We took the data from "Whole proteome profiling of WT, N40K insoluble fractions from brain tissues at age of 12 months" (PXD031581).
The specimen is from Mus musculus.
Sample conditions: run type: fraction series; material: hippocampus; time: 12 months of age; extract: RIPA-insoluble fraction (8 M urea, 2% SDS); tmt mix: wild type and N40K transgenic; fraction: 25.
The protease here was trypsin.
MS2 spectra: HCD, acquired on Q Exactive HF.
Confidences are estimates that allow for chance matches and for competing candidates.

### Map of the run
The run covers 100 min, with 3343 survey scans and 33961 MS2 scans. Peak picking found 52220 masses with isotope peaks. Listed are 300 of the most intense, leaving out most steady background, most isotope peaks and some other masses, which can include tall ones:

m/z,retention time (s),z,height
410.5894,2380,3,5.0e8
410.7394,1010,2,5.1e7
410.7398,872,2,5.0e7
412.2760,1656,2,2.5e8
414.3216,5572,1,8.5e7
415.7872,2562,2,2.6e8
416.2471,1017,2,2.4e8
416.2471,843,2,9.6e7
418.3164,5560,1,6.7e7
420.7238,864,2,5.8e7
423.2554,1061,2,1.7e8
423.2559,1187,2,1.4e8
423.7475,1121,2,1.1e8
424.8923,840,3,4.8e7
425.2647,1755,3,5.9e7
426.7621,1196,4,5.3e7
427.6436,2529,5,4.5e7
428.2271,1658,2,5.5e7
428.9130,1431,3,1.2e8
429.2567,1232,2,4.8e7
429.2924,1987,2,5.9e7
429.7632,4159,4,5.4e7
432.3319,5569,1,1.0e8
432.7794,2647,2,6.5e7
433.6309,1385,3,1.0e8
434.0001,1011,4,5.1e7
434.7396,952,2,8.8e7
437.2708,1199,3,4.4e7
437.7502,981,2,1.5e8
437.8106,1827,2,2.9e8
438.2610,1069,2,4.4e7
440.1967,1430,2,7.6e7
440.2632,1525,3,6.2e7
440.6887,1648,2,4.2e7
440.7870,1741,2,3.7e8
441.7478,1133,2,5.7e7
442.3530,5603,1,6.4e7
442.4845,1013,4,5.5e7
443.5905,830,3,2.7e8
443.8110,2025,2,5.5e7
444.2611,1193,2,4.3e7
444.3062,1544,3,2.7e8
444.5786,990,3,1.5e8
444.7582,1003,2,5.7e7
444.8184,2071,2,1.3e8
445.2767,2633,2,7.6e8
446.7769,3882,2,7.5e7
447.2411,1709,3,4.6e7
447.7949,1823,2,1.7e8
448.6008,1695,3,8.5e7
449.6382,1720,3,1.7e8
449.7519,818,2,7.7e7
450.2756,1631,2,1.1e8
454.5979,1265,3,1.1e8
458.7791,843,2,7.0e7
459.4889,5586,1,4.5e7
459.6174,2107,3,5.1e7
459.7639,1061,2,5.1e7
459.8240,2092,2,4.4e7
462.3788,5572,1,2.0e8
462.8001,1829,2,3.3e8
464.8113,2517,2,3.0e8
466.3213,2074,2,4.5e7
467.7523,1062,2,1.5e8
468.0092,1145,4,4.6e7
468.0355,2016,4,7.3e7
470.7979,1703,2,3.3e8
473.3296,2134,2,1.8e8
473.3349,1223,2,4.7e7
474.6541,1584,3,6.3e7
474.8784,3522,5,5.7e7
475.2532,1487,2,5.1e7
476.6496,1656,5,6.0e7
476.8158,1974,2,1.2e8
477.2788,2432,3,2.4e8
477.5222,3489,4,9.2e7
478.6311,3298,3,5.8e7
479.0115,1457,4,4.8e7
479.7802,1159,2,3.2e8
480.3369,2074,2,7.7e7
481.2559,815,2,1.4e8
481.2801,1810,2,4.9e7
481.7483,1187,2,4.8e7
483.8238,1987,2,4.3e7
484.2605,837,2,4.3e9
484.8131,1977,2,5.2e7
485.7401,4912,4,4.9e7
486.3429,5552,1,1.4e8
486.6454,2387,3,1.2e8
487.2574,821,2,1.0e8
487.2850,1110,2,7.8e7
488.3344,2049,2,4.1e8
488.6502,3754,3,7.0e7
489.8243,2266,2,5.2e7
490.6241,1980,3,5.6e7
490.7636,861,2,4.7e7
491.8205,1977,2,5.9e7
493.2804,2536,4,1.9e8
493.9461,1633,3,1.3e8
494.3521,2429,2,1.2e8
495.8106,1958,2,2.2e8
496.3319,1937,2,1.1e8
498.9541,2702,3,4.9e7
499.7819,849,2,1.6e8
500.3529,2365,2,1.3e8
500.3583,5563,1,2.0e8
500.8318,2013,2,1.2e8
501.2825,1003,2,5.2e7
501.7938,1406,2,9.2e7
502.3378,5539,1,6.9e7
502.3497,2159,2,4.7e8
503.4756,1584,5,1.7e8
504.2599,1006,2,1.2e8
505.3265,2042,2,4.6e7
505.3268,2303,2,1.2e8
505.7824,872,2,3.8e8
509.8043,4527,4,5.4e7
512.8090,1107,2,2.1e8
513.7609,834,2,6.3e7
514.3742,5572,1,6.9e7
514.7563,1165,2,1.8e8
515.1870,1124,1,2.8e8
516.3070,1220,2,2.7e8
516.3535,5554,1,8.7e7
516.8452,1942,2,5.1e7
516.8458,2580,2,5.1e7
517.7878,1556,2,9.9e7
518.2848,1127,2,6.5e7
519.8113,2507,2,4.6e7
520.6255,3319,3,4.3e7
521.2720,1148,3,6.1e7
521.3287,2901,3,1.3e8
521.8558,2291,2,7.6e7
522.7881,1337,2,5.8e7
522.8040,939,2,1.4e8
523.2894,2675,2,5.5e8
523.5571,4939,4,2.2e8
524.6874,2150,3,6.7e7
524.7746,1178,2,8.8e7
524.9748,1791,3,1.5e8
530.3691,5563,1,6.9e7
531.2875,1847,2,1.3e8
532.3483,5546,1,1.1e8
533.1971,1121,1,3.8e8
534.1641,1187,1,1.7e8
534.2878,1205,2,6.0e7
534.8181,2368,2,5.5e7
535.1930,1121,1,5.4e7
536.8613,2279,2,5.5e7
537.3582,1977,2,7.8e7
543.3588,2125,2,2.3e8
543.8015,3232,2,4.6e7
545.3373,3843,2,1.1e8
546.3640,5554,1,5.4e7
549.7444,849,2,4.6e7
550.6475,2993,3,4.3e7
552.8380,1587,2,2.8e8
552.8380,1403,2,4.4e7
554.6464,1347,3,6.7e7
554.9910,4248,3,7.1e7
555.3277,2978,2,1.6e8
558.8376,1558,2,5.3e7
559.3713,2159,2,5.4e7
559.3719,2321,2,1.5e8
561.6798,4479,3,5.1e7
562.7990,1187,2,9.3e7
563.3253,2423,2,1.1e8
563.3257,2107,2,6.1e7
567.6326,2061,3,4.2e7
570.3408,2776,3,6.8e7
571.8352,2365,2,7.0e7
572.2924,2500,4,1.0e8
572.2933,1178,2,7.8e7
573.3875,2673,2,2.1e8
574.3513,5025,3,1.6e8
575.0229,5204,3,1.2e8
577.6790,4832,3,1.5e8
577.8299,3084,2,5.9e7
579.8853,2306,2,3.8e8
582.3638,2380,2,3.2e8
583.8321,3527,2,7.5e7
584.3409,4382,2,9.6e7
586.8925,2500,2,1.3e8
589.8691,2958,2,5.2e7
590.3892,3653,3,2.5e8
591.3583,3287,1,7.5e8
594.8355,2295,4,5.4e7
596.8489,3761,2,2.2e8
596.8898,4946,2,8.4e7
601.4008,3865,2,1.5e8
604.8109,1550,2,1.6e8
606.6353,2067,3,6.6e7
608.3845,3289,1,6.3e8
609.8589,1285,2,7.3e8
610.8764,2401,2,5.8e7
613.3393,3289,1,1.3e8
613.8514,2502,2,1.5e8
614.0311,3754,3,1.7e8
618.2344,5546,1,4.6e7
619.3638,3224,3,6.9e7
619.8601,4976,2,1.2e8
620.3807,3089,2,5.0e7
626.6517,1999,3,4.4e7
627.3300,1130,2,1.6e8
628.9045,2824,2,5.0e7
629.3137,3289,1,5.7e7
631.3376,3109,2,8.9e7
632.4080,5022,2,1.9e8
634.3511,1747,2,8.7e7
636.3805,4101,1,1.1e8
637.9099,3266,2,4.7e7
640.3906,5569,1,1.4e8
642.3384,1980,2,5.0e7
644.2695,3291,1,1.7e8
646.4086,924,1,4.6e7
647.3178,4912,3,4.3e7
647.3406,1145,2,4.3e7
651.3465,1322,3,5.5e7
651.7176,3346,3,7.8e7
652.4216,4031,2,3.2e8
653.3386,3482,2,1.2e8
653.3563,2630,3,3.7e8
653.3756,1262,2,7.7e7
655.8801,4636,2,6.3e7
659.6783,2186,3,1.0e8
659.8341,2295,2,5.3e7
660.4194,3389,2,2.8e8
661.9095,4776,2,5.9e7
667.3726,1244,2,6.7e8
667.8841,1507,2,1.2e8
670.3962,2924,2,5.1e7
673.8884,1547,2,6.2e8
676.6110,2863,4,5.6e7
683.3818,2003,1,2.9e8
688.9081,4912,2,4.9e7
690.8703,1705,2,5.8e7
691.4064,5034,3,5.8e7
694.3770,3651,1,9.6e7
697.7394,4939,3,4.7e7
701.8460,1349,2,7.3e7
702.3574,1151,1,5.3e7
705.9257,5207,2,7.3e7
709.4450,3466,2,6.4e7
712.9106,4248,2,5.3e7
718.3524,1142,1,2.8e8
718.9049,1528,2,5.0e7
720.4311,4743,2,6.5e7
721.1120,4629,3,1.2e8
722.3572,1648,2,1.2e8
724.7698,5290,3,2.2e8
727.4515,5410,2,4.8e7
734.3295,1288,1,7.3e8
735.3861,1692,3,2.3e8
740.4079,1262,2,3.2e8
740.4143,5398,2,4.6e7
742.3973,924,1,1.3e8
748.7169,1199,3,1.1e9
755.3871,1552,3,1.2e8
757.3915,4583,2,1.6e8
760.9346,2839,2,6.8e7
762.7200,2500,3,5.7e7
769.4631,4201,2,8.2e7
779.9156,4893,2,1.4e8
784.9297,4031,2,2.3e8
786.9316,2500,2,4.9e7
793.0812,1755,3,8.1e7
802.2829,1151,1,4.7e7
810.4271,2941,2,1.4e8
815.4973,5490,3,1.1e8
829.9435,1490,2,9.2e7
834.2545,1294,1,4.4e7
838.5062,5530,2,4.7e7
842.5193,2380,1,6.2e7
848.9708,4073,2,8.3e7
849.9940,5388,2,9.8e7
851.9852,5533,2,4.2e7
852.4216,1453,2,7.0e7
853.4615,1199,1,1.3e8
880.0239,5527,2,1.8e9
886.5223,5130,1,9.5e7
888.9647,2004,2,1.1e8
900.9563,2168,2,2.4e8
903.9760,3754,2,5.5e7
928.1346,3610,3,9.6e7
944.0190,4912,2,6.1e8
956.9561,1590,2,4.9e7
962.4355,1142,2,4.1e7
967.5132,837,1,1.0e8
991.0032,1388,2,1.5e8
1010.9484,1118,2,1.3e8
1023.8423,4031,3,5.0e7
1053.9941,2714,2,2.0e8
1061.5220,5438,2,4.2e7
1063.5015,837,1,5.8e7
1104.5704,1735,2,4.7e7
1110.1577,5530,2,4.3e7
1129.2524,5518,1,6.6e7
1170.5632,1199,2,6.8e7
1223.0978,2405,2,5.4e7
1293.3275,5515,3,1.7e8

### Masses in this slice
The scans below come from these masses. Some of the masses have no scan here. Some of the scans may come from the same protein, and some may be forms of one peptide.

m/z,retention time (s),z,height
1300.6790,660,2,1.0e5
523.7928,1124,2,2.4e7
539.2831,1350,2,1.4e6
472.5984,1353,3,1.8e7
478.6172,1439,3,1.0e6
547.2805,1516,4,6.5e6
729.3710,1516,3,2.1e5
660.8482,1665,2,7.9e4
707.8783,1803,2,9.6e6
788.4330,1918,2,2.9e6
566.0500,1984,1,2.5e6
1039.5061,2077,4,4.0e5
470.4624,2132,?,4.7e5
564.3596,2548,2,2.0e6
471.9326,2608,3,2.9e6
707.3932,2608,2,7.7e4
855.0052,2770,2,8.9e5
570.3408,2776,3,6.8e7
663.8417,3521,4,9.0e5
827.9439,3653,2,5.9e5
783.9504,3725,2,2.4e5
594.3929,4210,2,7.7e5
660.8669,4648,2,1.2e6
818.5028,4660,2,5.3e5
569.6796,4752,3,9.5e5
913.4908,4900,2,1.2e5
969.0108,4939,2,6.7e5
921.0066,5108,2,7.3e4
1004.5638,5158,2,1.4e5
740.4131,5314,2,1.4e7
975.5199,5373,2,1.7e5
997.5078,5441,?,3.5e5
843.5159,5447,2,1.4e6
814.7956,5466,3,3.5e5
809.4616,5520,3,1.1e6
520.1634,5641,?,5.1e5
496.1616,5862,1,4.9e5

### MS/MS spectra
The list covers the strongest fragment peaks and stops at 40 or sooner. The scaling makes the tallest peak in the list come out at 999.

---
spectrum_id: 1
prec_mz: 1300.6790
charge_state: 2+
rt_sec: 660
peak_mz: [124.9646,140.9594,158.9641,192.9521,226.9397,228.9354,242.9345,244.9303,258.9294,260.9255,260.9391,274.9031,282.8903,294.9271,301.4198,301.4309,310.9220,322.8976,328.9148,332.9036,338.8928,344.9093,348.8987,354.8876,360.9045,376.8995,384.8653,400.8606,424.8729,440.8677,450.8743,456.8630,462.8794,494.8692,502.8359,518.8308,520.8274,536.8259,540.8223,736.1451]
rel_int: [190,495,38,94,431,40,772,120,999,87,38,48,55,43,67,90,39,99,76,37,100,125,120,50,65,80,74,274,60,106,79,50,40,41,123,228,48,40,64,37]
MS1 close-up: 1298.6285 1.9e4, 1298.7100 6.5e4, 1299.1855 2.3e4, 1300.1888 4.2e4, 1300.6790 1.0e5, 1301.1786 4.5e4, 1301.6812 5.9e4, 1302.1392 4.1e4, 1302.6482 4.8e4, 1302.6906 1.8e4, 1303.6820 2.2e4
Top candidate: unidentified

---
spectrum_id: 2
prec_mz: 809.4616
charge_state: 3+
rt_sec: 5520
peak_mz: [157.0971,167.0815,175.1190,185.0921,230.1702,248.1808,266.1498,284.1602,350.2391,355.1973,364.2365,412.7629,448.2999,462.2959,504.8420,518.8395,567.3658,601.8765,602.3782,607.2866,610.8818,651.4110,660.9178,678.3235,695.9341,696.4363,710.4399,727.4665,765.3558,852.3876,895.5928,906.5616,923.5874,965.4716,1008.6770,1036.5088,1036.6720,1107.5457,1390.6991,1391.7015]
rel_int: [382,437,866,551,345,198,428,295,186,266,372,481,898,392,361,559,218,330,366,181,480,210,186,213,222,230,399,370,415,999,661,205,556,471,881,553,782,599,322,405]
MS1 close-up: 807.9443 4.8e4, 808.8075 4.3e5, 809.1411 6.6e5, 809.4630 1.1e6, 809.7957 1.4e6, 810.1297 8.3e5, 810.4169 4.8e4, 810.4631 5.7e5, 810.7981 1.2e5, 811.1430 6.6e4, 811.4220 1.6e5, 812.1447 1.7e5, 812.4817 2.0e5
Top candidate: (tmt)-VRLEPVLPSVAALSSAATMER
Estimated probability: 99%
Interpreted peaks:
y(1)+	175.12
y(5)+	607.29
y(6)+	678.32
y(7)+	765.36
y(8)+	852.39
y(9)+	965.47
y(10)+	1036.51
y(11)+	1107.55
y(14)+	1390.70
b(4)+	727.47
b(4)++	364.24
b(5)++	412.76
b(6)+	923.59
b(6)++	462.30
b(7)+	1036.67
b(7)++	518.84
b(8)++	567.37
b(9)++	610.88
b(11)++	695.93
b(4)-NH3+	710.44
b(6)-NH3+	906.56
b(9)-H2O++	601.88
b(10)-H2O++	651.41
a(6)+	895.59
a(7)+	1008.68
int PS-CO	157.10
int PS-H2O	167.08
int PS	185.09
int PSV-H2O	266.15
int PSV	284.16
int PSVA	355.20
tag ion	230.17
b(9)-H2O++ iso1	602.38
b(11)++ iso1	696.44
y(14)+ iso1	1391.70

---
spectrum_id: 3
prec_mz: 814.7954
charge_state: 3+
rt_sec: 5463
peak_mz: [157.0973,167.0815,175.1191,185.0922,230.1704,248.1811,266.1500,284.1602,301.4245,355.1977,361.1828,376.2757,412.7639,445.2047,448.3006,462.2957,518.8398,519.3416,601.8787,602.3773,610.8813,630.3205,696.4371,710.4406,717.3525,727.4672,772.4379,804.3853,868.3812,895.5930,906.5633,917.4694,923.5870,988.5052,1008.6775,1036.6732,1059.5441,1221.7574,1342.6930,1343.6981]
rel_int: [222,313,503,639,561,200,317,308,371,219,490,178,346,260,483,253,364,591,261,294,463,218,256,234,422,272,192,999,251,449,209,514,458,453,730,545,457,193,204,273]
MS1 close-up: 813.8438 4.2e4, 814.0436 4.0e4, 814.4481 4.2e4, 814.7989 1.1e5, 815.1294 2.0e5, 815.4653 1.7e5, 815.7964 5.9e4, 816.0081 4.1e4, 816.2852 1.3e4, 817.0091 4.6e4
Relative to scan 2, the neutral mass is about 16.00 Da heavier. Shared peaks include scan 2's b(4)+, b(5)++, b(6)+, b(6)++, b(7)+, b(7)++, b(9)++ and y(1)+. Shifted by that mass: that scan's y(8)+ to 868.38.
Top candidate: (tmt)-VRLEPVLPSVAALSSAATM(ox)ER
Estimated probability: 90%
Interpreted peaks:
y(1)+	175.12
y(8)+	868.38
b(4)+	727.47
b(5)++	412.76
b(6)+	923.59
b(6)++	462.30
b(7)+	1036.67
b(7)++	518.84
b(9)++	610.88
y(6)-CH4SO+	630.32
y(7)-CH4SO+	717.35
y(8)-CH4SO+	804.39
y(9)-CH4SO+	917.47
y(10)-CH4SO+	988.51
y(11)-CH4SO+	1059.54
y(14)-CH4SO+	1342.69
b(4)-NH3+	710.44
b(6)-NH3+	906.56
b(9)-H2O++	601.88
a(6)+	895.59
a(7)+	1008.68
int PSV-H2O	266.15
int PSV	284.16
int PSVA	355.20
tag ion	230.17
b(9)-H2O++ iso1	602.38
y(14)-CH4SO+ iso1	1343.70

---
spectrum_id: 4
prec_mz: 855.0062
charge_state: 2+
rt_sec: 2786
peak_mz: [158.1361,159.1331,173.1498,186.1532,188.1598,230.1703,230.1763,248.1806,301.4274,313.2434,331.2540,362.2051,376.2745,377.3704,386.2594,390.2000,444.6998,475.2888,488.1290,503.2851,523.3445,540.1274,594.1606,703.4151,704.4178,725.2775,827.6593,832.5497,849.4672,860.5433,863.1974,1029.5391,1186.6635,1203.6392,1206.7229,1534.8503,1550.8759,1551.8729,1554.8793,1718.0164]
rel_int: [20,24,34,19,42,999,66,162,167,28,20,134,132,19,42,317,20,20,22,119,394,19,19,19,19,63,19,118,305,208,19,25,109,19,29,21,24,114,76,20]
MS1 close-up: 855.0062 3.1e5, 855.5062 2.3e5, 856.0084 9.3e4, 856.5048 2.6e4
Top candidate: (tmt)-C(cam)IK(tmt)PNDFK(tmt)
Estimated probability: 95%
Interpreted peaks:
y(1)+	376.27
y(2)+	523.34
y(5)+	849.47
y(6)+	1206.72
b(1)+	390.20
b(2)+	503.29
b(3)+	860.54
b(6)+	1186.66
a(1)+	362.21
a(2)+	475.29
a(3)+	832.55
tag ion	230.17

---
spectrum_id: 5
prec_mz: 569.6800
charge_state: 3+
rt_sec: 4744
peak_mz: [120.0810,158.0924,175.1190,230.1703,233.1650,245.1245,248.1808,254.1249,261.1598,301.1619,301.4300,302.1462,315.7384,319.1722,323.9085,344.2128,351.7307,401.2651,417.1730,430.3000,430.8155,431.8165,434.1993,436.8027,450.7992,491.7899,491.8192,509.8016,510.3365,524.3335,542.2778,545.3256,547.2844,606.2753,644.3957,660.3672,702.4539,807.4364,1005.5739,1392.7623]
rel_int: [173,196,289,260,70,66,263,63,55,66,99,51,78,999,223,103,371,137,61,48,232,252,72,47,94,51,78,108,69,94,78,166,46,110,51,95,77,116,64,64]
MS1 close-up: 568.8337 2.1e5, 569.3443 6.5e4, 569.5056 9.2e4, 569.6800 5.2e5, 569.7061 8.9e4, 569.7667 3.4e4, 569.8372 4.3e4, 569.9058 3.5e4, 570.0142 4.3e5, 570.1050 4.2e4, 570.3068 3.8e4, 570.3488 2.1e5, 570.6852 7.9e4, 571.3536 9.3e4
Top candidate: (tmt)-K(tmt)DVVFLIDGSR
Estimated probability: 99%
Interpreted peaks:
y(1)+	175.12
y(3)+	319.17
y(4)+	434.20
y(5)+	547.28
y(6)+	660.37
y(7)+	807.44
y(9)+	1005.57
b(2)+	702.45
b(2)++	351.73
b(3)++	401.27
b(4)++	450.80
b(5)++	524.33
y(1)-NH3+	158.09
y(2)-NH3+	245.12
y(3)-H2O+	301.16
y(3)-NH3+	302.15
y(4)-NH3+	417.17
int FL-CO	233.17
int FL	261.16
imm F	120.08
tag ion	230.17

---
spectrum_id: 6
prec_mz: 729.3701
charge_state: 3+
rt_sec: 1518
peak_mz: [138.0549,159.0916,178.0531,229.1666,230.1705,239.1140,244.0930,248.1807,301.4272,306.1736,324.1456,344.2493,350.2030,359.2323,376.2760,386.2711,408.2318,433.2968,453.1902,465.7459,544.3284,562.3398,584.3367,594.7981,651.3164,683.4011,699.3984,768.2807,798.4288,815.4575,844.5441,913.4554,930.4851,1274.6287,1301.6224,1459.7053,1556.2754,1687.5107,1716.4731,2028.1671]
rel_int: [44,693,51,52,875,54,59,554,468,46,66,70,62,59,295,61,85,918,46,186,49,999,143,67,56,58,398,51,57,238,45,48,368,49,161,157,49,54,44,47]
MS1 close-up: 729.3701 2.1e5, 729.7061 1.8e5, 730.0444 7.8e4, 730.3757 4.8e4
Top candidate: (tmt)-RSAGVDDQENWHEGK(tmt)
Estimated probability: 99%
Interpreted peaks:
y(1)+	376.28
y(2)+	433.30
y(3)+	562.34
y(4)+	699.40
y(4)++	350.20
b(1)+	386.27
b(6)+	815.46
b(6)++	408.23
b(7)+	930.49
b(7)++	465.75
b(10)+	1301.62
b(10)++	651.32
y(3)-H2O+	544.33
b(4)-NH3+	584.34
b(5)-NH3+	683.40
b(6)-NH3+	798.43
b(7)-NH3+	913.46
int DQ	244.09
int WH	324.15
int WHE	453.19
imm W	159.09
tag ion	230.17

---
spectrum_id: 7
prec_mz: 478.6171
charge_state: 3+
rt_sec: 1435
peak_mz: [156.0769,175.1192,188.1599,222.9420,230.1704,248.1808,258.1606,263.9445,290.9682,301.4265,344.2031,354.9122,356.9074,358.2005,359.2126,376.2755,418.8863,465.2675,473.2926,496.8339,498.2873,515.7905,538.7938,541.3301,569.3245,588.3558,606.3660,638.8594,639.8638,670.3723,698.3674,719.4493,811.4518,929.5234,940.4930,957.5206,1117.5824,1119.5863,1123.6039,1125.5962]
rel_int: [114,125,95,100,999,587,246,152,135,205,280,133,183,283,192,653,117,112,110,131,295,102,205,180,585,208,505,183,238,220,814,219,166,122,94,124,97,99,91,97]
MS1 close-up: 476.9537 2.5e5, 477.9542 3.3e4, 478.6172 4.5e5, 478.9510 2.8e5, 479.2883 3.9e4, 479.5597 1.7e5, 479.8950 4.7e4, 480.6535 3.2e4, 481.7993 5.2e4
Top candidate: (tmt)-ERAELETK(tmt)
Estimated probability: 99%
Interpreted peaks:
y(1)+	376.28
y(3)+	606.37
y(4)+	719.45
b(1)+	359.21
b(2)++	258.16
b(4)++	358.20
b(6)+	957.52
y(3)-H2O+	588.36
b(2)-NH3+	498.29
b(3)-NH3+	569.32
b(4)-NH3+	698.37
b(5)-NH3+	811.45
b(6)-NH3+	940.49
a(6)+	929.52
tag ion	230.17

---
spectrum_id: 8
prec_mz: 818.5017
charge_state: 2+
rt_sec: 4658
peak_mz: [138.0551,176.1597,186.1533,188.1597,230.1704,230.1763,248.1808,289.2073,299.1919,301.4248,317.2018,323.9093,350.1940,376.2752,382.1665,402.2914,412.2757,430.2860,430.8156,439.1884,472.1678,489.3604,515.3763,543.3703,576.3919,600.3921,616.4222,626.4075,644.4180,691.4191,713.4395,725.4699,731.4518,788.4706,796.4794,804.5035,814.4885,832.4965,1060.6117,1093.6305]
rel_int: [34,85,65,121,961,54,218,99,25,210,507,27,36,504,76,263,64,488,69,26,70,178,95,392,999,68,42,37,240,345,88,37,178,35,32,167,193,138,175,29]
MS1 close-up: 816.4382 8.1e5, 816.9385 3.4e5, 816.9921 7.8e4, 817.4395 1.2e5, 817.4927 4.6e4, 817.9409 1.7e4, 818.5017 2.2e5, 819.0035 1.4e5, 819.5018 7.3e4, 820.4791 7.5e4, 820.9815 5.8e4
Top candidate: (tmt)-SLLTSTIN(deam)SIK(tmt)
Estimated probability: 99%
Interpreted peaks:
y(1)+	376.28
y(2)+	489.36
y(3)+	576.39
y(4)+	691.42
y(5)+	804.50
y(8)+	1093.63
b(1)+	317.20
b(2)+	430.29
b(3)+	543.37
b(4)+	644.42
b(5)+	731.45
b(6)+	832.50
b(8)+	1060.61
b(2)-H2O+	412.28
b(4)-H2O+	626.41
b(5)-H2O+	713.44
b(6)-H2O+	814.49
a(1)+	289.21
a(2)+	402.29
a(3)+	515.38
a(4)+	616.42
tag ion	230.17

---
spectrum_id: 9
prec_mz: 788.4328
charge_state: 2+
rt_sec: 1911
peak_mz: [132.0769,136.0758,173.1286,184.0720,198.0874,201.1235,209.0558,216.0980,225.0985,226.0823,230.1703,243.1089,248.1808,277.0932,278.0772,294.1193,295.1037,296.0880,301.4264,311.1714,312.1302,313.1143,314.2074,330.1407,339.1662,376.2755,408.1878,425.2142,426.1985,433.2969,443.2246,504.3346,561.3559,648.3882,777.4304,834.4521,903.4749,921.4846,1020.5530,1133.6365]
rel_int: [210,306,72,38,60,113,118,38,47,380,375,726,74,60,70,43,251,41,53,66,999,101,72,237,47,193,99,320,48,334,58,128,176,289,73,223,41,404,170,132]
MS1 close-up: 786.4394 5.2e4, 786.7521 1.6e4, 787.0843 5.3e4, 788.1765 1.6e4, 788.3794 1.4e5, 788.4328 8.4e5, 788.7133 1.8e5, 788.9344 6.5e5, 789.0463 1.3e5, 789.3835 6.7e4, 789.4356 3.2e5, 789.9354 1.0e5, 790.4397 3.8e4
Top candidate: NQSIIVSGESGAGK(tmt)
Estimated probability: 99%
Interpreted peaks:
y(1)+	376.28
y(2)+	433.30
y(3)+	504.33
y(4)+	561.36
y(5)+	648.39
y(6)+	777.43
y(7)+	834.45
y(8)+	921.48
y(9)+	1020.55
y(10)+	1133.64
b(2)+	243.11
b(3)+	330.14
b(4)+	443.22
y(8)-H2O+	903.47
b(2)-H2O+	225.10
b(2)-NH3+	226.08
b(3)-H2O+	312.13
b(3)-NH3+	313.11
b(4)-H2O+	425.21
b(4)-NH3+	426.20
int SI-CO	173.13
int QS-H2O	198.09
int SI	201.12
int QS	216.10
int SII	314.21
tag ion	230.17

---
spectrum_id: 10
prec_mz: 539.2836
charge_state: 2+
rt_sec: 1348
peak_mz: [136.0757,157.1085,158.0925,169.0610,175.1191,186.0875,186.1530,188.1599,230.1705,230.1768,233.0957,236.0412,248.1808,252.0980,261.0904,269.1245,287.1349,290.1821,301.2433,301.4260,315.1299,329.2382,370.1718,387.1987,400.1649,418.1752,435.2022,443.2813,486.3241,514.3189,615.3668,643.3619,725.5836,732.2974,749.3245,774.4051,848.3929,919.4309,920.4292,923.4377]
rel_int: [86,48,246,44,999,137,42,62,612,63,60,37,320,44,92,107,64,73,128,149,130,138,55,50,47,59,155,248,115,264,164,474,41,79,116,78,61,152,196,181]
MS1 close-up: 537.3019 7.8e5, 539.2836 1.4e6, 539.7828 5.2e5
Top candidate: (tmt)-VNAEMER
Estimated probability: 99%
Interpreted peaks:
y(1)+	175.12
y(3)+	435.20
y(6)+	749.32
b(1)+	329.24
b(2)+	443.28
b(3)+	514.32
b(4)+	643.36
b(5)+	774.41
y(1)-H2O+	157.11
y(1)-NH3+	158.09
y(2)-NH3+	287.13
y(3)-NH3+	418.18
y(6)-NH3+	732.30
a(1)+	301.24
a(3)+	486.32
a(4)+	615.37
int NA	186.09
int EM-CO	233.10
int EM	261.09
int NAE	315.13
tag ion	230.17

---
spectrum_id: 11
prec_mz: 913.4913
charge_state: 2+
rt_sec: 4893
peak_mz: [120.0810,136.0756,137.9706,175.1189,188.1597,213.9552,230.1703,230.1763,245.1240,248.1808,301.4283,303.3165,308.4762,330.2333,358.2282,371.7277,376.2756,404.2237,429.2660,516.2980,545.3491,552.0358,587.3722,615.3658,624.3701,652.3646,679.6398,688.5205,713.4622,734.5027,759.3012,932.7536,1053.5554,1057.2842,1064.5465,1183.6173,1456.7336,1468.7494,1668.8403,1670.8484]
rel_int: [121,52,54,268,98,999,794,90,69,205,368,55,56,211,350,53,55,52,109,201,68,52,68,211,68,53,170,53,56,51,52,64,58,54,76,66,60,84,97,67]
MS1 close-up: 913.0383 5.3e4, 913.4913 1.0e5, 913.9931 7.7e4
Top candidate: (tmt)-QASVFSFGLGAQAASR
Estimated probability: 99%
Interpreted peaks:
y(1)+	175.12
y(4)+	404.22
y(11)+	1064.55
y(15)+	1468.75
b(1)+	358.23
b(2)+	429.27
b(3)+	516.30
b(4)+	615.37
b(8)+	1053.56
y(2)-NH3+	245.12
a(1)+	330.23
a(4)+	587.37
imm F	120.08
tag ion	230.17

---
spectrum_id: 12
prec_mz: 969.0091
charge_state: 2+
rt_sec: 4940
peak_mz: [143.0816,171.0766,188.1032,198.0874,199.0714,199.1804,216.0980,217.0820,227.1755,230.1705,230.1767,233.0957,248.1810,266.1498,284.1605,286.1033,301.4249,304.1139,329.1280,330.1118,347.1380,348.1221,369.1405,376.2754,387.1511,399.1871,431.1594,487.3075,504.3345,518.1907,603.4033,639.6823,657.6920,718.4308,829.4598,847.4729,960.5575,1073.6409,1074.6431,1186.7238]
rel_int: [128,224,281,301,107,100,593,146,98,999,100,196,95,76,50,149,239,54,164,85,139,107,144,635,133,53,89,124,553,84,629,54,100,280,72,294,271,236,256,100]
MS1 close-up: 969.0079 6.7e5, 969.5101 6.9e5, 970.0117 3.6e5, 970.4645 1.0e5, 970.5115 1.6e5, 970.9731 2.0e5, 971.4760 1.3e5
Top candidate: NTMTDSTILLEDVQK(tmt)
Estimated probability: 99%
Interpreted peaks:
y(1)+	376.28
y(2)+	504.33
y(3)+	603.40
y(4)+	718.43
y(5)+	847.47
y(6)+	960.56
y(7)+	1073.64
y(8)+	1186.72
b(2)+	216.10
b(3)+	347.14
y(2)-NH3+	487.31
y(5)-H2O+	829.46
b(2)-H2O+	198.09
b(2)-NH3+	199.07
b(3)-H2O+	329.13
b(3)-NH3+	330.11
b(4)-NH3+	431.16
a(2)+	188.10
int IL-CO	199.18
int TD	217.08
int IL	227.18
int TM	233.10
int TDS-H2O	286.10
int TDS	304.11
int MTD	348.12
tag ion	230.17
y(7)+ iso1	1074.64

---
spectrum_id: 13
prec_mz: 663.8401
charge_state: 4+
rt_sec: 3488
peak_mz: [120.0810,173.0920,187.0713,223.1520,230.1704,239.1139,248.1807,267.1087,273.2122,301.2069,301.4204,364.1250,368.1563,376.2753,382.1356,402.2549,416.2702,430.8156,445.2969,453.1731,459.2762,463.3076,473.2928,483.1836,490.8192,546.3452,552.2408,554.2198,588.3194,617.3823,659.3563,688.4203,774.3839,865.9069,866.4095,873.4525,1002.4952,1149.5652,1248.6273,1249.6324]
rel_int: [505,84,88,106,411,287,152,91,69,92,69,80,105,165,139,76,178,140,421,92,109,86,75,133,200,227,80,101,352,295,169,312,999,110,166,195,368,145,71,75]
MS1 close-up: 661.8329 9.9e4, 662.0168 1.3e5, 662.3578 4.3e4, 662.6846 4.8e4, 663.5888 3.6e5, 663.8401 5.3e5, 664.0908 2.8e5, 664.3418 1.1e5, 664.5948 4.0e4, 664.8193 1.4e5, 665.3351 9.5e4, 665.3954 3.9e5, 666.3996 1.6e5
Top candidate: (tmt)-ATGEADVEFVTHEDAVAAM(ox)SK(tmt)
Estimated probability: 99%
Interpreted peaks:
y(1)+	376.28
y(2)+	463.31
b(1)+	301.21
b(2)+	402.25
b(3)+	459.28
b(4)+	588.32
b(5)+	659.36
b(6)+	774.38
b(7)+	873.45
b(8)+	1002.50
b(9)+	1149.57
b(10)+	1248.63
b(14)++	865.91
y(2)-H2O+	445.30
y(2)-H2O++	223.15
y(3)-CH4SO+	546.35
y(4)-CH4SO+	617.38
y(5)-CH4SO+	688.42
a(1)+	273.21
int GE	187.07
int TH	239.11
int HE	267.11
int HED-H2O	364.13
int THE	368.16
int HED	382.14
int HEDA	453.17
int THED	483.18
imm F	120.08
tag ion	230.17
b(14)++ iso1	866.41
b(10)+ iso1	1249.63

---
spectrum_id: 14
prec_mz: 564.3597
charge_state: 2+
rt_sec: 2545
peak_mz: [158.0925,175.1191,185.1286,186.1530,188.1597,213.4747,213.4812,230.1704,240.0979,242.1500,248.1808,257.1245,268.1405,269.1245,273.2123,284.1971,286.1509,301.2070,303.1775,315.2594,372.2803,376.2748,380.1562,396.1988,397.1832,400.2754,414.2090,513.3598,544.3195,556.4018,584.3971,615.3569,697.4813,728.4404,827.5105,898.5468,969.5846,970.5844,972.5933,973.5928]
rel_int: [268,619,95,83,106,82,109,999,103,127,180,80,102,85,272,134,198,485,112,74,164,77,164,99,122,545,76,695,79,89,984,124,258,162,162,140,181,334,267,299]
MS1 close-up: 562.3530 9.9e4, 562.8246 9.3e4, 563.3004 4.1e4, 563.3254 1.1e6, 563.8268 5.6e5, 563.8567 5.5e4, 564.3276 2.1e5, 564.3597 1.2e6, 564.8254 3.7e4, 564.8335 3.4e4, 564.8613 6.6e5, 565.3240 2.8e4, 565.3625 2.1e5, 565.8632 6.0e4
Top candidate: (tmt)-AVLALQQR
Estimated probability: 99%
Interpreted peaks:
y(1)+	175.12
y(2)+	303.18
y(4)+	544.32
y(5)+	615.36
y(6)+	728.44
y(7)+	827.51
b(1)+	301.21
b(2)+	400.28
b(3)+	513.36
b(4)+	584.40
b(5)+	697.48
y(1)-NH3+	158.09
y(2)-NH3+	286.15
y(3)-NH3+	414.21
a(1)+	273.21
a(2)+	372.28
a(4)+	556.40
int LA	185.13
int LQ	242.15
int QQ	257.12
int VLA	284.20
tag ion	230.17

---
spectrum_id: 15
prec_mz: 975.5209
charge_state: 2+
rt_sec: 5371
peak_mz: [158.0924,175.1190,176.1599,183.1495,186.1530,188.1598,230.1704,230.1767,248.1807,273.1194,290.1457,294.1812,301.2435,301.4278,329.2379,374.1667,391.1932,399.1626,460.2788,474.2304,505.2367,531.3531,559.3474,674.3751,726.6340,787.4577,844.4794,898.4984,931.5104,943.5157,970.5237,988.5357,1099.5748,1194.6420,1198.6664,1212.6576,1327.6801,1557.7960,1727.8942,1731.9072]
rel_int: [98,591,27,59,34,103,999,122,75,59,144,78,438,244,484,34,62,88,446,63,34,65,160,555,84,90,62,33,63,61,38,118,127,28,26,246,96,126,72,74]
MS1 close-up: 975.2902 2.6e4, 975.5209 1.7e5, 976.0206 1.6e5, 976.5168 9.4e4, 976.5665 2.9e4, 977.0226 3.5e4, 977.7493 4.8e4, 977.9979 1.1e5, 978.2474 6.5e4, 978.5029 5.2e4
Top candidate: (tmt)-VMVDLGSGPLTLM(ox)TDR
Estimated probability: 99%
Interpreted peaks:
y(1)+	175.12
y(2)+	290.15
y(3)+	391.19
b(1)+	329.24
b(2)+	460.28
b(3)+	559.35
b(4)+	674.38
b(5)+	787.46
b(6)+	844.48
b(7)+	931.51
b(8)+	988.54
b(10)+	1198.67
y(1)-NH3+	158.09
y(2)-NH3+	273.12
y(3)-NH3+	374.17
y(4)-CH4SO+	474.23
y(8)-CH4SO+	898.50
y(11)-CH4SO+	1099.57
y(12)-CH4SO+	1212.66
y(13)-CH4SO+	1327.68
y(15)-CH4SO+	1557.80
b(8)-H2O+	970.52
a(1)+	301.24
a(3)+	531.35
prec-CH4SO++	943.52
tag ion	230.17

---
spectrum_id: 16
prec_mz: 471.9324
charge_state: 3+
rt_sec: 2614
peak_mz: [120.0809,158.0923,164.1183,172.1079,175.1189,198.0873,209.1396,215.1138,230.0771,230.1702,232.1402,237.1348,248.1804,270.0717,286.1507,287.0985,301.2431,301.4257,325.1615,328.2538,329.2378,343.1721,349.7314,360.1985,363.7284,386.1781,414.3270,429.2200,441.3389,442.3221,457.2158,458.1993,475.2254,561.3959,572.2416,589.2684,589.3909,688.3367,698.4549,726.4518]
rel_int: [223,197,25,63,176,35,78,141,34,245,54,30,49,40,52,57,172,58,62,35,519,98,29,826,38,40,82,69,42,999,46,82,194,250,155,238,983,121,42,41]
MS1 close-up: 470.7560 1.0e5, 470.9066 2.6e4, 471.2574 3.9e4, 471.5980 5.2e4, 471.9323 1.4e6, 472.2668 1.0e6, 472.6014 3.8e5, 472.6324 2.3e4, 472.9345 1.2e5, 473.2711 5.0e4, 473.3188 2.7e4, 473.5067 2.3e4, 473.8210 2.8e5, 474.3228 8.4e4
Top candidate: (tmt)-VLFHVNN(deam)GAGR
Estimated probability: 99%
Interpreted peaks:
y(1)+	175.12
y(2)+	232.14
y(4)+	360.20
y(5)+	475.23
y(6)+	589.27
y(7)+	688.34
b(1)+	329.24
b(2)+	442.32
b(3)+	589.39
b(4)+	726.45
b(4)++	363.73
y(1)-NH3+	158.09
y(2)-NH3+	215.11
y(3)-NH3+	286.15
y(4)-NH3+	343.17
y(5)-NH3+	458.20
y(6)-NH3+	572.24
a(1)+	301.24
a(2)+	414.33
a(3)+	561.40
a(4)+	698.45
int HV-CO	209.14
int NN(deam)	230.08
int HV	237.13
int NN(deam)G	287.10
imm F	120.08
tag ion	230.17

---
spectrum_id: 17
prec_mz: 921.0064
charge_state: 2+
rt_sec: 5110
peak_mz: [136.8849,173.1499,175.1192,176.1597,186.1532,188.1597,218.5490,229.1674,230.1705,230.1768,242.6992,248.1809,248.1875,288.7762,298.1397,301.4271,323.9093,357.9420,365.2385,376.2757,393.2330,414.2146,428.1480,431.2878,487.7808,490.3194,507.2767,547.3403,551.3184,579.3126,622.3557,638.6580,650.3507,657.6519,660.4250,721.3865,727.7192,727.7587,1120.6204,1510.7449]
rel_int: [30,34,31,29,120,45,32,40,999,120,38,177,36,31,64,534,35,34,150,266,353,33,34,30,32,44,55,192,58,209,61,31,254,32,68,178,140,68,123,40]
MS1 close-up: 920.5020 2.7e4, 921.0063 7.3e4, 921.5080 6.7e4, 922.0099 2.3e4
Top candidate: (tmt)-YWAAPEAYLGNK(tmt)
Estimated probability: 99%
Interpreted peaks:
y(1)+	376.28
y(2)+	490.32
y(3)+	547.34
y(4)+	660.43
y(8)+	1120.62
b(1)+	393.23
b(2)+	579.31
b(3)+	650.35
b(4)+	721.39
a(1)+	365.24
a(2)+	551.32
a(3)+	622.36
int APE	298.14
tag ion	230.17

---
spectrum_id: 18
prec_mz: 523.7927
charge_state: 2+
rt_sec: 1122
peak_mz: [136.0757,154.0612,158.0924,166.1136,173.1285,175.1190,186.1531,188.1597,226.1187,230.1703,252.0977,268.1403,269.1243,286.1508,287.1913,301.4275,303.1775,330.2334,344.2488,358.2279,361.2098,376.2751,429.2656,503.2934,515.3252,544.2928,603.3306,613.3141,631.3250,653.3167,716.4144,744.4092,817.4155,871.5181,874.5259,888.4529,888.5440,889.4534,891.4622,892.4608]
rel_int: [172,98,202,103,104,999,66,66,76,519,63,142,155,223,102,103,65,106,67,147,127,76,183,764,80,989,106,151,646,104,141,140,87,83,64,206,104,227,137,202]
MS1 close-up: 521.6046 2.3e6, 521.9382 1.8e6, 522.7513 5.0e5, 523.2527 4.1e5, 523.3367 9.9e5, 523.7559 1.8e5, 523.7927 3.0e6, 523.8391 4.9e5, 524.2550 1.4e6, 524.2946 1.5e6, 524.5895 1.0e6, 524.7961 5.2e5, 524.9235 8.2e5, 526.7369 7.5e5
Top candidate: (tmt)-GAADSLQR
Estimated probability: 99%
Interpreted peaks:
y(1)+	175.12
y(2)+	303.18
y(4)+	503.29
b(1)+	287.19
b(2)+	358.23
b(3)+	429.27
b(4)+	544.29
b(5)+	631.33
b(6)+	744.41
y(1)-NH3+	158.09
y(2)-NH3+	286.15
b(5)-H2O+	613.31
a(2)+	330.23
a(5)+	603.33
a(6)+	716.41
tag ion	230.17

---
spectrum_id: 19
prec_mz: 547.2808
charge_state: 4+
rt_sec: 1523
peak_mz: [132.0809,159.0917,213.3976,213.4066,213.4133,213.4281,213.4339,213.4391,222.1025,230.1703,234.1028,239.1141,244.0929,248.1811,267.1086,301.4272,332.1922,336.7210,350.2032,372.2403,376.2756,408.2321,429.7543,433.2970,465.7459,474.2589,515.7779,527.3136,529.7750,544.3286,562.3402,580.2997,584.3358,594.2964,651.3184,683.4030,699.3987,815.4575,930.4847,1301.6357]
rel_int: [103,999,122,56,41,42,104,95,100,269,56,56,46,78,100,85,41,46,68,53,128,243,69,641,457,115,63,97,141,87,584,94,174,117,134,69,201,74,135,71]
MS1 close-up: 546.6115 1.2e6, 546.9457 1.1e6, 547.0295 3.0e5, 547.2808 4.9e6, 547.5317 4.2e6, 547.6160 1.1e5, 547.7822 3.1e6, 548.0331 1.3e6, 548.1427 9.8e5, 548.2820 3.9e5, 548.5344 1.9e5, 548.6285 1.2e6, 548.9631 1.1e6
The same neutral mass as scan 6, in a different charge state and at about the same time. Recurring here: that scan's b(7)++, b(10)+, b(10)++, y(1)+, y(2)+, y(3)+, y(4)+ and y(4)++.
Top candidate: (tmt)-RSAGVDDQENWHEGK(tmt)
Estimated probability: 99%
Interpreted peaks:
y(1)+	376.28
y(2)+	433.30
y(3)+	562.34
y(4)+	699.40
y(4)++	350.20
b(6)+	815.46
b(6)++	408.23
b(7)+	930.48
b(7)++	465.75
b(8)++	529.78
b(9)++	594.30
b(10)+	1301.64
b(10)++	651.32
y(3)-H2O+	544.33
b(3)-NH3+	527.31
b(4)-NH3+	584.34
b(5)-NH3+	683.40
int HE-CO	239.11
int DQ	244.09
int HE	267.11
imm W	159.09
tag ion	230.17

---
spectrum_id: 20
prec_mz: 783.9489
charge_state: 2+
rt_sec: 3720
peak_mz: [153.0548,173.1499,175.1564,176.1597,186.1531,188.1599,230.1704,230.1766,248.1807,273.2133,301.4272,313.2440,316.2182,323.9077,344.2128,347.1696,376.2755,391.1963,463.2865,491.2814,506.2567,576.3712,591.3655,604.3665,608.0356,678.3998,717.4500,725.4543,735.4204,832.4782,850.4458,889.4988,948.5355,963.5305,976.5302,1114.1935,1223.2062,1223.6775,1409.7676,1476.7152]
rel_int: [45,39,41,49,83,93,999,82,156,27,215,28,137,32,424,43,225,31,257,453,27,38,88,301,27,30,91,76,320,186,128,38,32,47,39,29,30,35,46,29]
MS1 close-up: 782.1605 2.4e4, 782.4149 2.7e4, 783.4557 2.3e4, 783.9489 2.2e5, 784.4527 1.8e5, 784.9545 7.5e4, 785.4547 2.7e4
Top candidate: (tmt)-NFLLN(deam)GSSQK(tmt)
Estimated probability: 99%
Interpreted peaks:
y(1)+	376.28
y(3)+	591.37
y(4)+	678.40
y(5)+	735.42
y(6)+	850.45
y(7)+	963.53
y(9)+	1223.68
b(1)+	344.21
b(2)+	491.28
b(3)+	604.37
b(4)+	717.45
b(5)+	832.48
b(6)+	889.50
b(7)+	976.53
a(1)+	316.22
a(2)+	463.29
a(3)+	576.37
a(7)+	948.54
tag ion	230.17

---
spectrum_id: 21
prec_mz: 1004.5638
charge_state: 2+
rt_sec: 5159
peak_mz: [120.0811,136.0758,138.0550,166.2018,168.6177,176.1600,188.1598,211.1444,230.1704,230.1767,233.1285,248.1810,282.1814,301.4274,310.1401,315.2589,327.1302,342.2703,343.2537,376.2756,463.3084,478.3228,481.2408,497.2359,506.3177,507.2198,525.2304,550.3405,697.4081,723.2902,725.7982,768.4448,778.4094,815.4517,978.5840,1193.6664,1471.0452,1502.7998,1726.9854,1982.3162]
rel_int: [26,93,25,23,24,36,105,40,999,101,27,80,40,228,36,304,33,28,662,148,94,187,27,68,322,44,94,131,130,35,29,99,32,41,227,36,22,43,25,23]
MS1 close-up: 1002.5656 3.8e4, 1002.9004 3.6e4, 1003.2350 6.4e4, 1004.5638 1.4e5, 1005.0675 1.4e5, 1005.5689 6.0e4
Top candidate: (tmt)-LYPPDNTPLAFSSK(tmt)
Estimated probability: 99%
Interpreted peaks:
y(1)+	376.28
y(2)+	463.31
y(3)+	550.34
y(4)+	697.41
y(5)+	768.44
y(7)+	978.58
y(9)+	1193.67
y(12)+	1502.80
b(1)+	343.25
b(2)+	506.32
b(5)+	815.45
a(1)+	315.26
a(2)+	478.32
int PL	211.14
int PLA	282.18
int PPD	310.14
int PDN	327.13
int PPDNT	525.23
imm F	120.08
imm Y	136.08
tag ion	230.17

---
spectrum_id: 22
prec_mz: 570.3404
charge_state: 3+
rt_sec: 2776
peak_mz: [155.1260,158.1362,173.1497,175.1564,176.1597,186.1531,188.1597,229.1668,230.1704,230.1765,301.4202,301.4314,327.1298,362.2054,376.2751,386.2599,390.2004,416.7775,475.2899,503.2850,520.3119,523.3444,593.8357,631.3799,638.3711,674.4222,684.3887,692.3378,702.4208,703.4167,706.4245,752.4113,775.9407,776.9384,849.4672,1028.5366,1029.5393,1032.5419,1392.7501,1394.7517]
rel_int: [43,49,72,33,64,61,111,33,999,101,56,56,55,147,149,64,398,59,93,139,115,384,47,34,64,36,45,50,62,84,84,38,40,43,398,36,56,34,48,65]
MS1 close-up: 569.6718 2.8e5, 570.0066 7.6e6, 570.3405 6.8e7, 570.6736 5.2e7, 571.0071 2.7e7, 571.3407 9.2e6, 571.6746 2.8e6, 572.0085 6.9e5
Same neutral mass as scan 4, at another charge and at about the same time. Shared peaks include scan 4's b(1)+, b(2)+, y(1)+, y(2)+ and y(5)+.
Top candidate: (tmt)-C(cam)IK(tmt)PNDFK(tmt)
Estimated probability: 99%
Interpreted peaks:
y(1)+	376.28
y(2)+	523.34
y(3)+	638.37
y(4)+	752.41
y(5)+	849.47
b(1)+	390.20
b(2)+	503.29
b(6)++	593.84
a(1)+	362.21
a(2)+	475.29
int PND	327.13
int K(tmt)PND	684.39
tag ion	230.17

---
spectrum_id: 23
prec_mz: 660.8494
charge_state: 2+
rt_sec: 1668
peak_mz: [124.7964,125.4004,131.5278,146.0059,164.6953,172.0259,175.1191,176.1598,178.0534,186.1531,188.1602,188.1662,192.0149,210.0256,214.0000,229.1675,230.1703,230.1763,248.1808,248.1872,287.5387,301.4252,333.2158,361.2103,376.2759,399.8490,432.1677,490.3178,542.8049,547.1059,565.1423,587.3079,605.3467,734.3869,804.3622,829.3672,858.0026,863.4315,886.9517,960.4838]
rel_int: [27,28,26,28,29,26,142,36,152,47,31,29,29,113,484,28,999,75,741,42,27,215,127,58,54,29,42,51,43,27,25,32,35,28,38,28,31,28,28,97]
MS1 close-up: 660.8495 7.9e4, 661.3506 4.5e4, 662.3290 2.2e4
Top candidate: (tmt)-MPEEDNK(tmt)
Estimated probability: 90%
Interpreted peaks:
y(1)+	376.28
y(2)+	490.32
y(3)+	605.35
y(4)+	734.39
y(5)+	863.43
y(6)+	960.48
b(1)+	361.21
b(3)+	587.31
a(1)+	333.22
tag ion	230.17

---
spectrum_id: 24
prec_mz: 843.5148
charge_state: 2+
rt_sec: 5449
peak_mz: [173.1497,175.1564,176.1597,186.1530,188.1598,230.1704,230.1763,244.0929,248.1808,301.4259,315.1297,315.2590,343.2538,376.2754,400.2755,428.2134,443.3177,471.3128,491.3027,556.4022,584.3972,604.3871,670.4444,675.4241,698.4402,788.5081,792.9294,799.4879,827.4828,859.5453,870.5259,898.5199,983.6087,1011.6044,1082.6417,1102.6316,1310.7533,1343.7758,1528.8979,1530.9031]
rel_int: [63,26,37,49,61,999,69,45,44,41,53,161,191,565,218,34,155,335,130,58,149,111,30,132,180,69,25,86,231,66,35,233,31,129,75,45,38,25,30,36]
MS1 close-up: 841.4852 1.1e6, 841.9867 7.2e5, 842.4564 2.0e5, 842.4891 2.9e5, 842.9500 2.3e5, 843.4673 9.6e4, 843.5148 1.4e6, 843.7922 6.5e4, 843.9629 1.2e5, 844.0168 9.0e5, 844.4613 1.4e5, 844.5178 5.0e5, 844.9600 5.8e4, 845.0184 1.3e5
Top candidate: (tmt)-LGALNEALALDK(tmt)
Estimated probability: 99%
Interpreted peaks:
y(1)+	376.28
y(2)+	491.30
y(3)+	604.39
y(4)+	675.42
y(5)+	788.51
y(6)+	859.55
y(8)+	1102.63
y(11)+	1343.78
b(1)+	343.25
b(2)+	400.28
b(3)+	471.31
b(4)+	584.40
b(5)+	698.44
b(6)+	827.48
b(7)+	898.52
b(8)+	1011.60
b(9)+	1082.64
b(11)+	1310.75
a(1)+	315.26
a(3)+	443.32
a(4)+	556.40
a(5)+	670.44
a(6)+	799.49
a(7)+	870.53
a(8)+	983.61
int NE	244.09
int NEA	315.13
int ALNE	428.21
tag ion	230.17

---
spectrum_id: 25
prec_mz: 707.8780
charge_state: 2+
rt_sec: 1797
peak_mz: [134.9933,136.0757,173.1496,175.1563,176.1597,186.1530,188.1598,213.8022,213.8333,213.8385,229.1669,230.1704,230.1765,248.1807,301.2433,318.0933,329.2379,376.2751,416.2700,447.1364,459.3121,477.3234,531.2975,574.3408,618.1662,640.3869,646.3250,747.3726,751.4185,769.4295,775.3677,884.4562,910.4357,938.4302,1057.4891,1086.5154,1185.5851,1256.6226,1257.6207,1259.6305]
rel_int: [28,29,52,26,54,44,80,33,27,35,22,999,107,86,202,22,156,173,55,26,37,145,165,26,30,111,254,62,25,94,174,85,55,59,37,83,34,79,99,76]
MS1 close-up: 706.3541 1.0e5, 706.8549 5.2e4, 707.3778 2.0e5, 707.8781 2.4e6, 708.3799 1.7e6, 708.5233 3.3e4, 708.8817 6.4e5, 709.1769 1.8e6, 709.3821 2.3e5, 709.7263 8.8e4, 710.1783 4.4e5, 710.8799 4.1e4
Top candidate: (tmt)-VSDDEYTK(tmt)
Estimated probability: 99%
Interpreted peaks:
y(1)+	376.28
y(2)+	477.32
y(3)+	640.39
y(4)+	769.43
y(5)+	884.46
y(7)+	1086.52
b(1)+	329.24
b(2)+	416.27
b(3)+	531.30
b(4)+	646.33
b(5)+	775.37
b(6)+	938.43
y(2)-H2O+	459.31
y(4)-H2O+	751.42
a(1)+	301.24
a(5)+	747.37
a(6)+	910.44
int SDD	318.09
int SDDE	447.14
imm Y	136.08
tag ion	230.17

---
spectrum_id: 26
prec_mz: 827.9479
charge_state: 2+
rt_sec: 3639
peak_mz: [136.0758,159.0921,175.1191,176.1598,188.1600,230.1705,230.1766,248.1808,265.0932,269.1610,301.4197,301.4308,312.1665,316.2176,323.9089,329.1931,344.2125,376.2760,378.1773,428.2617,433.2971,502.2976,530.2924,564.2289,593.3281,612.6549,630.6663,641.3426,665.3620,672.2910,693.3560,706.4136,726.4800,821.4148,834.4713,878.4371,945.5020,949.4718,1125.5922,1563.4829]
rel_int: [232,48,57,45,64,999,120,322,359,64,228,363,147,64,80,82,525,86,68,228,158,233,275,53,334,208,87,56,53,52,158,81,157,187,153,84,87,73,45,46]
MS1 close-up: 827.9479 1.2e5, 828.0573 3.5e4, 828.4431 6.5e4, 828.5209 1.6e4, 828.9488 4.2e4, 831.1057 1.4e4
Top candidate: (tmt)-NWYQGAIC(cam)GK(tmt)
Estimated probability: 99%
Interpreted peaks:
y(1)+	376.28
y(2)+	433.30
y(3)+	593.33
y(4)+	706.41
y(6)+	834.47
y(8)+	1125.59
b(1)+	344.21
b(2)+	530.29
b(3)+	693.36
b(4)+	821.41
b(5)+	878.44
b(6)+	949.47
y(7)-NH3+	945.50
a(1)+	316.22
a(2)+	502.30
a(3)+	665.36
imm Y	136.08
imm W	159.09
tag ion	230.17

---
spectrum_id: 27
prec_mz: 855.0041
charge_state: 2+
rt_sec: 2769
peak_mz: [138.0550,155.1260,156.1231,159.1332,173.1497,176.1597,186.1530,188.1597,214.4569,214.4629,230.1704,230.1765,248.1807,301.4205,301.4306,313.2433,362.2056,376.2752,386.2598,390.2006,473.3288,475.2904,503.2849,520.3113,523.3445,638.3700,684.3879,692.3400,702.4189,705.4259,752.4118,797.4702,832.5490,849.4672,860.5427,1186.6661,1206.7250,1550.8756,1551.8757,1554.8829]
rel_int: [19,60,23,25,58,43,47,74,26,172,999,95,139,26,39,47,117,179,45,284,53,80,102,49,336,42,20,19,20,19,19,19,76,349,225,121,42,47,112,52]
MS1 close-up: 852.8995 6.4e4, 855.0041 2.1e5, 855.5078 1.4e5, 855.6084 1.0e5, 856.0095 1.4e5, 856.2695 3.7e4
Same precursor as scan 4 and at about the same time. The peaks in common include that scan's b(1)+, b(2)+, b(3)+, b(6)+, y(1)+, y(2)+, y(5)+ and y(6)+.
Top candidate: (tmt)-C(cam)IK(tmt)PNDFK(tmt)
Estimated probability: 99%
Interpreted peaks:
y(1)+	376.28
y(2)+	523.34
y(3)+	638.37
y(4)+	752.41
y(5)+	849.47
y(6)+	1206.73
b(1)+	390.20
b(2)+	503.28
b(3)+	860.54
b(6)+	1186.67
a(1)+	362.21
a(2)+	475.29
a(3)+	832.55
int K(tmt)PND	684.39
tag ion	230.17

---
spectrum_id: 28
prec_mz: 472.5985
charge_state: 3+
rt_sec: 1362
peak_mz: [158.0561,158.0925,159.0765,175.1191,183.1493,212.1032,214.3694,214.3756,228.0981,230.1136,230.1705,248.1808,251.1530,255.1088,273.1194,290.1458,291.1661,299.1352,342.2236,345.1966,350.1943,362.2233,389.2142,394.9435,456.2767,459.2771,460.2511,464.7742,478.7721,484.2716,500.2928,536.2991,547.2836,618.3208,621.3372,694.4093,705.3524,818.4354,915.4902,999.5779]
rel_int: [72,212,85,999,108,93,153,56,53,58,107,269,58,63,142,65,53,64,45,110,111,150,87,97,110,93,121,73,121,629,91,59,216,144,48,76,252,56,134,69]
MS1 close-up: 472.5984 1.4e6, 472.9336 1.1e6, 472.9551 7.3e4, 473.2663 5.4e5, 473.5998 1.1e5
Top candidate: (tmt)-DRPLSASAVDR
Estimated probability: 99%
Interpreted peaks:
y(1)+	175.12
y(2)+	290.15
y(3)+	389.21
y(4)+	460.25
y(5)+	547.28
y(6)+	618.32
y(7)+	705.35
y(8)+	818.44
y(9)+	915.49
y(10)++	536.30
b(1)+	345.20
b(2)++	251.15
b(7)++	478.77
b(10)++	621.34
y(1)-NH3+	158.09
y(2)-NH3+	273.12
b(2)-NH3+	484.27
b(3)-NH3++	291.17
b(4)-NH3+	694.41
int SA	159.08
int ASA-H2O	212.10
int ASA	230.11
tag ion	230.17

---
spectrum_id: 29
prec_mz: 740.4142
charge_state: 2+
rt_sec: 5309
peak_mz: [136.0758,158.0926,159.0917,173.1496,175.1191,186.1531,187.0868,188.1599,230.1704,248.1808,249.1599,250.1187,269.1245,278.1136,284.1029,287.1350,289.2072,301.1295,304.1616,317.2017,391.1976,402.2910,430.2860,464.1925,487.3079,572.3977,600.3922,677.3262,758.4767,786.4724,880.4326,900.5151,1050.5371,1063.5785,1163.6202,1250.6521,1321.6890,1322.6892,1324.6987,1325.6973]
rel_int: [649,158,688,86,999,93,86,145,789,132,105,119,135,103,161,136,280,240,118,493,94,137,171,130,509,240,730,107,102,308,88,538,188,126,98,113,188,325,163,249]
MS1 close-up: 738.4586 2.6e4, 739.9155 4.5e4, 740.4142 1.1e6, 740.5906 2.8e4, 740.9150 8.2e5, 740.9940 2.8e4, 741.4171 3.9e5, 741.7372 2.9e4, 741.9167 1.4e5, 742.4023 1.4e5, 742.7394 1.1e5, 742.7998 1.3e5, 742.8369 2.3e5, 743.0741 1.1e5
Top candidate: (tmt)-SIGLWNYIER
Estimated probability: 99%
Interpreted peaks:
y(1)+	175.12
y(2)+	304.16
y(6)+	880.43
y(8)+	1050.54
y(9)+	1163.62
b(1)+	317.20
b(2)+	430.29
b(3)+	487.31
b(4)+	600.39
b(5)+	786.47
b(6)+	900.52
b(7)+	1063.58
y(1)-NH3+	158.09
y(2)-NH3+	287.14
y(5)-NH3+	677.33
a(1)+	289.21
a(2)+	402.29
a(4)+	572.40
a(5)+	758.48
int NY-CO	250.12
int NY	278.11
int WN	301.13
int NYI	391.20
int WNY	464.19
imm Y	136.08
imm W	159.09
tag ion	230.17

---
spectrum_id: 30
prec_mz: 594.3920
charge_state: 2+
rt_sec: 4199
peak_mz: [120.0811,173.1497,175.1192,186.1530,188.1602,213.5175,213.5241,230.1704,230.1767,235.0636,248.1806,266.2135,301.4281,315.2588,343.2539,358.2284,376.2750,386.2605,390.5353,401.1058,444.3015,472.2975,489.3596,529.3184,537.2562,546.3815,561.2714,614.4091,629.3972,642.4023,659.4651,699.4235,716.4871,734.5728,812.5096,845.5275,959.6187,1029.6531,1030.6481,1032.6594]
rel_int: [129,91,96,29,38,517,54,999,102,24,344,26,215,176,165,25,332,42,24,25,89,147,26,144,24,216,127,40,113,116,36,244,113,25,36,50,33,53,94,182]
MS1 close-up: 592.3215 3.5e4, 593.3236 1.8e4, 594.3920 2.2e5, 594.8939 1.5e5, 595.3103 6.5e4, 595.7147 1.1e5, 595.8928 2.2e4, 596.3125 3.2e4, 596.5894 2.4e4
Top candidate: (tmt)-LEGLGIK(tmt)
Estimated probability: 99%
Interpreted peaks:
y(1)+	376.28
y(2)+	489.36
y(3)+	546.38
y(4)+	659.47
y(5)+	716.49
y(6)+	845.53
b(1)+	343.25
b(2)+	472.30
b(3)+	529.32
b(4)+	642.40
b(5)+	699.42
b(6)+	812.51
a(1)+	315.26
a(2)+	444.30
a(4)+	614.41
tag ion	230.17

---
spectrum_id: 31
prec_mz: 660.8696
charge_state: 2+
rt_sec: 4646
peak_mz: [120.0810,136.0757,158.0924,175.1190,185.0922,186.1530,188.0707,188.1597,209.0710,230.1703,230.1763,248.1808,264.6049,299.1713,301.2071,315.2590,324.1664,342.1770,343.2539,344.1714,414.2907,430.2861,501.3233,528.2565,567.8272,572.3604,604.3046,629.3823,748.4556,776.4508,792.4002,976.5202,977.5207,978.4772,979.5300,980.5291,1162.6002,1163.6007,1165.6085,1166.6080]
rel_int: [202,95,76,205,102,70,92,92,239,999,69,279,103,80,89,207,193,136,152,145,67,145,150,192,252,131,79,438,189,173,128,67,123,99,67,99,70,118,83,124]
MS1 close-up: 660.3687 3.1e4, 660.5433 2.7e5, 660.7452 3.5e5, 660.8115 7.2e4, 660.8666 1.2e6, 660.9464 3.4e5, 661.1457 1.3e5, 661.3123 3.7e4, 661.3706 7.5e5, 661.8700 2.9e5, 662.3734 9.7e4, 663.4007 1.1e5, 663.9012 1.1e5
Top candidate: (tmt)-ISAAGFPSRW
Estimated probability: 99%
Interpreted peaks:
y(9)+	978.48
b(1)+	343.25
b(2)+	430.29
b(3)+	501.32
b(4)+	572.36
b(5)+	629.38
b(6)+	776.45
y(2)-NH3+	344.17
y(4)-NH3+	528.26
a(1)+	315.26
a(6)+	748.46
imm F	120.08
tag ion	230.17

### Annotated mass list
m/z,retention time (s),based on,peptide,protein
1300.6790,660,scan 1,no label,-
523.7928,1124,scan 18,(tmt)-GAADSLQR,Tmem132b
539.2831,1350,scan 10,(tmt)-VNAEMER,Lama1
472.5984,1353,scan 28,(tmt)-DRPLSASAVDR,Lama1
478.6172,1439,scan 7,(tmt)-ERAELETK(tmt),Cep250
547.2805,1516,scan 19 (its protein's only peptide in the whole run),(tmt)-RSAGVDDQENWHEGK(tmt),Lap3 (rests on one peptide)
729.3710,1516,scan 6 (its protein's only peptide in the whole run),(tmt)-RSAGVDDQENWHEGK(tmt),Lap3 (rests on one peptide)
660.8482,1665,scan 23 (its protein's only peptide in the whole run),(tmt)-MPEEDNK(tmt),Fsd1l (rests on one peptide)
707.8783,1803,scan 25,(tmt)-VSDDEYTK(tmt),Pde2a
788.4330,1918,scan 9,NQSIIVSGESGAGK(tmt),Myo5a (or a close relative)
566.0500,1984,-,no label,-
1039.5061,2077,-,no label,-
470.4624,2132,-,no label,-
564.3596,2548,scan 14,(tmt)-AVLALQQR,Cep250
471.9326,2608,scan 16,(tmt)-VLFHVNN(deam)GAGR,Lama1
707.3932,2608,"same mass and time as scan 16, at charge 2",(tmt)-VLFHVNN(deam)GAGR,Lama1
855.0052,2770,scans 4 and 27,(tmt)-C(cam)IK(tmt)PNDFK(tmt),Myo5a
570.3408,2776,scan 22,(tmt)-C(cam)IK(tmt)PNDFK(tmt),Myo5a
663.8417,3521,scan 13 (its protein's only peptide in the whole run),(tmt)-ATGEADVEFVTHEDAVAAM(ox)SK(tmt),Hnrnph3 (rests on one peptide)
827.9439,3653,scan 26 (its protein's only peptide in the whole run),(tmt)-NWYQGAIC(cam)GK(tmt),Postn (rests on one peptide)
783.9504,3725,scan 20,(tmt)-NFLLN(deam)GSSQK(tmt),Tmem132b
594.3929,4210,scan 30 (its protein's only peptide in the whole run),(tmt)-LEGLGIK(tmt),Dzip1l (rests on one peptide)
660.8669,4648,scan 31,(tmt)-ISAAGFPSRW,Myo5a
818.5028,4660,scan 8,(tmt)-SLLTSTIN(deam)SIK(tmt),Myo5a
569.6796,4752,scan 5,(tmt)-K(tmt)DVVFLIDGSR,Col6a3
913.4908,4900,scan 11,(tmt)-QASVFSFGLGAQAASR,Col6a3
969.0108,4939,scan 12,NTMTDSTILLEDVQK(tmt),Myo5a
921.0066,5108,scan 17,(tmt)-YWAAPEAYLGNK(tmt),Lama1
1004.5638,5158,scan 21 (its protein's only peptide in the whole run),(tmt)-LYPPDNTPLAFSSK(tmt),Srek1 (rests on one peptide)
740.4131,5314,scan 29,(tmt)-SIGLWNYIER,Lama1
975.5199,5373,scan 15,(tmt)-VMVDLGSGPLTLM(ox)TDR,Lama1
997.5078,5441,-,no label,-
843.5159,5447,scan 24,(tmt)-LGALNEALALDK(tmt),Cep250
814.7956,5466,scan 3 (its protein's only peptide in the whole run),(tmt)-VRLEPVLPSVAALSSAATM(ox)ER,Acap3 (rests on one peptide)
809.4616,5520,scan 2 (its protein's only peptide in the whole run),(tmt)-VRLEPVLPSVAALSSAATMER,Acap3 (rests on one peptide)
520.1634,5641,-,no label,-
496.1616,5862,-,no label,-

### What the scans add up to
- Scans 4, 8, 9, 12, 22, 27 and 31: 5 peptides of Unconventional myosin-Va (Myo5a, Q99104). These scans cover residues 156-169, 660-667, 692-701, 1287-1301 and 1529-1539 of its 1853 residues. 1 of the peptides could also come from a close relative.
- Scans 5 and 11: 2 peptides of Collagen alpha-3(VI) chain (Col6a3, E9PWQ3). These scans cover residues 370-385 and 1229-1239 of its 3284 residues.
- Scans 7, 14 and 24: 3 peptides of Centrosome-associated protein CEP250 (Cep250, Q60952). These scans cover residues 602-613, 884-891 and 1894-1901 of its 2414 residues.
- Scans 10, 15, 16, 17, 28 and 29: 6 peptides of Laminin subunit alpha-1 (Lama1, P19137). These scans cover residues 575-586, 1650-1656, 2288-2297, 2372-2387, 2882-2892 and 2957-2967 of its 3083 residues.
- Scans 18 and 20: 2 peptides of Transmembrane protein 132B (Tmem132b, F7BAB2). These scans cover residues 26-33 and 982-991 of its 1078 residues.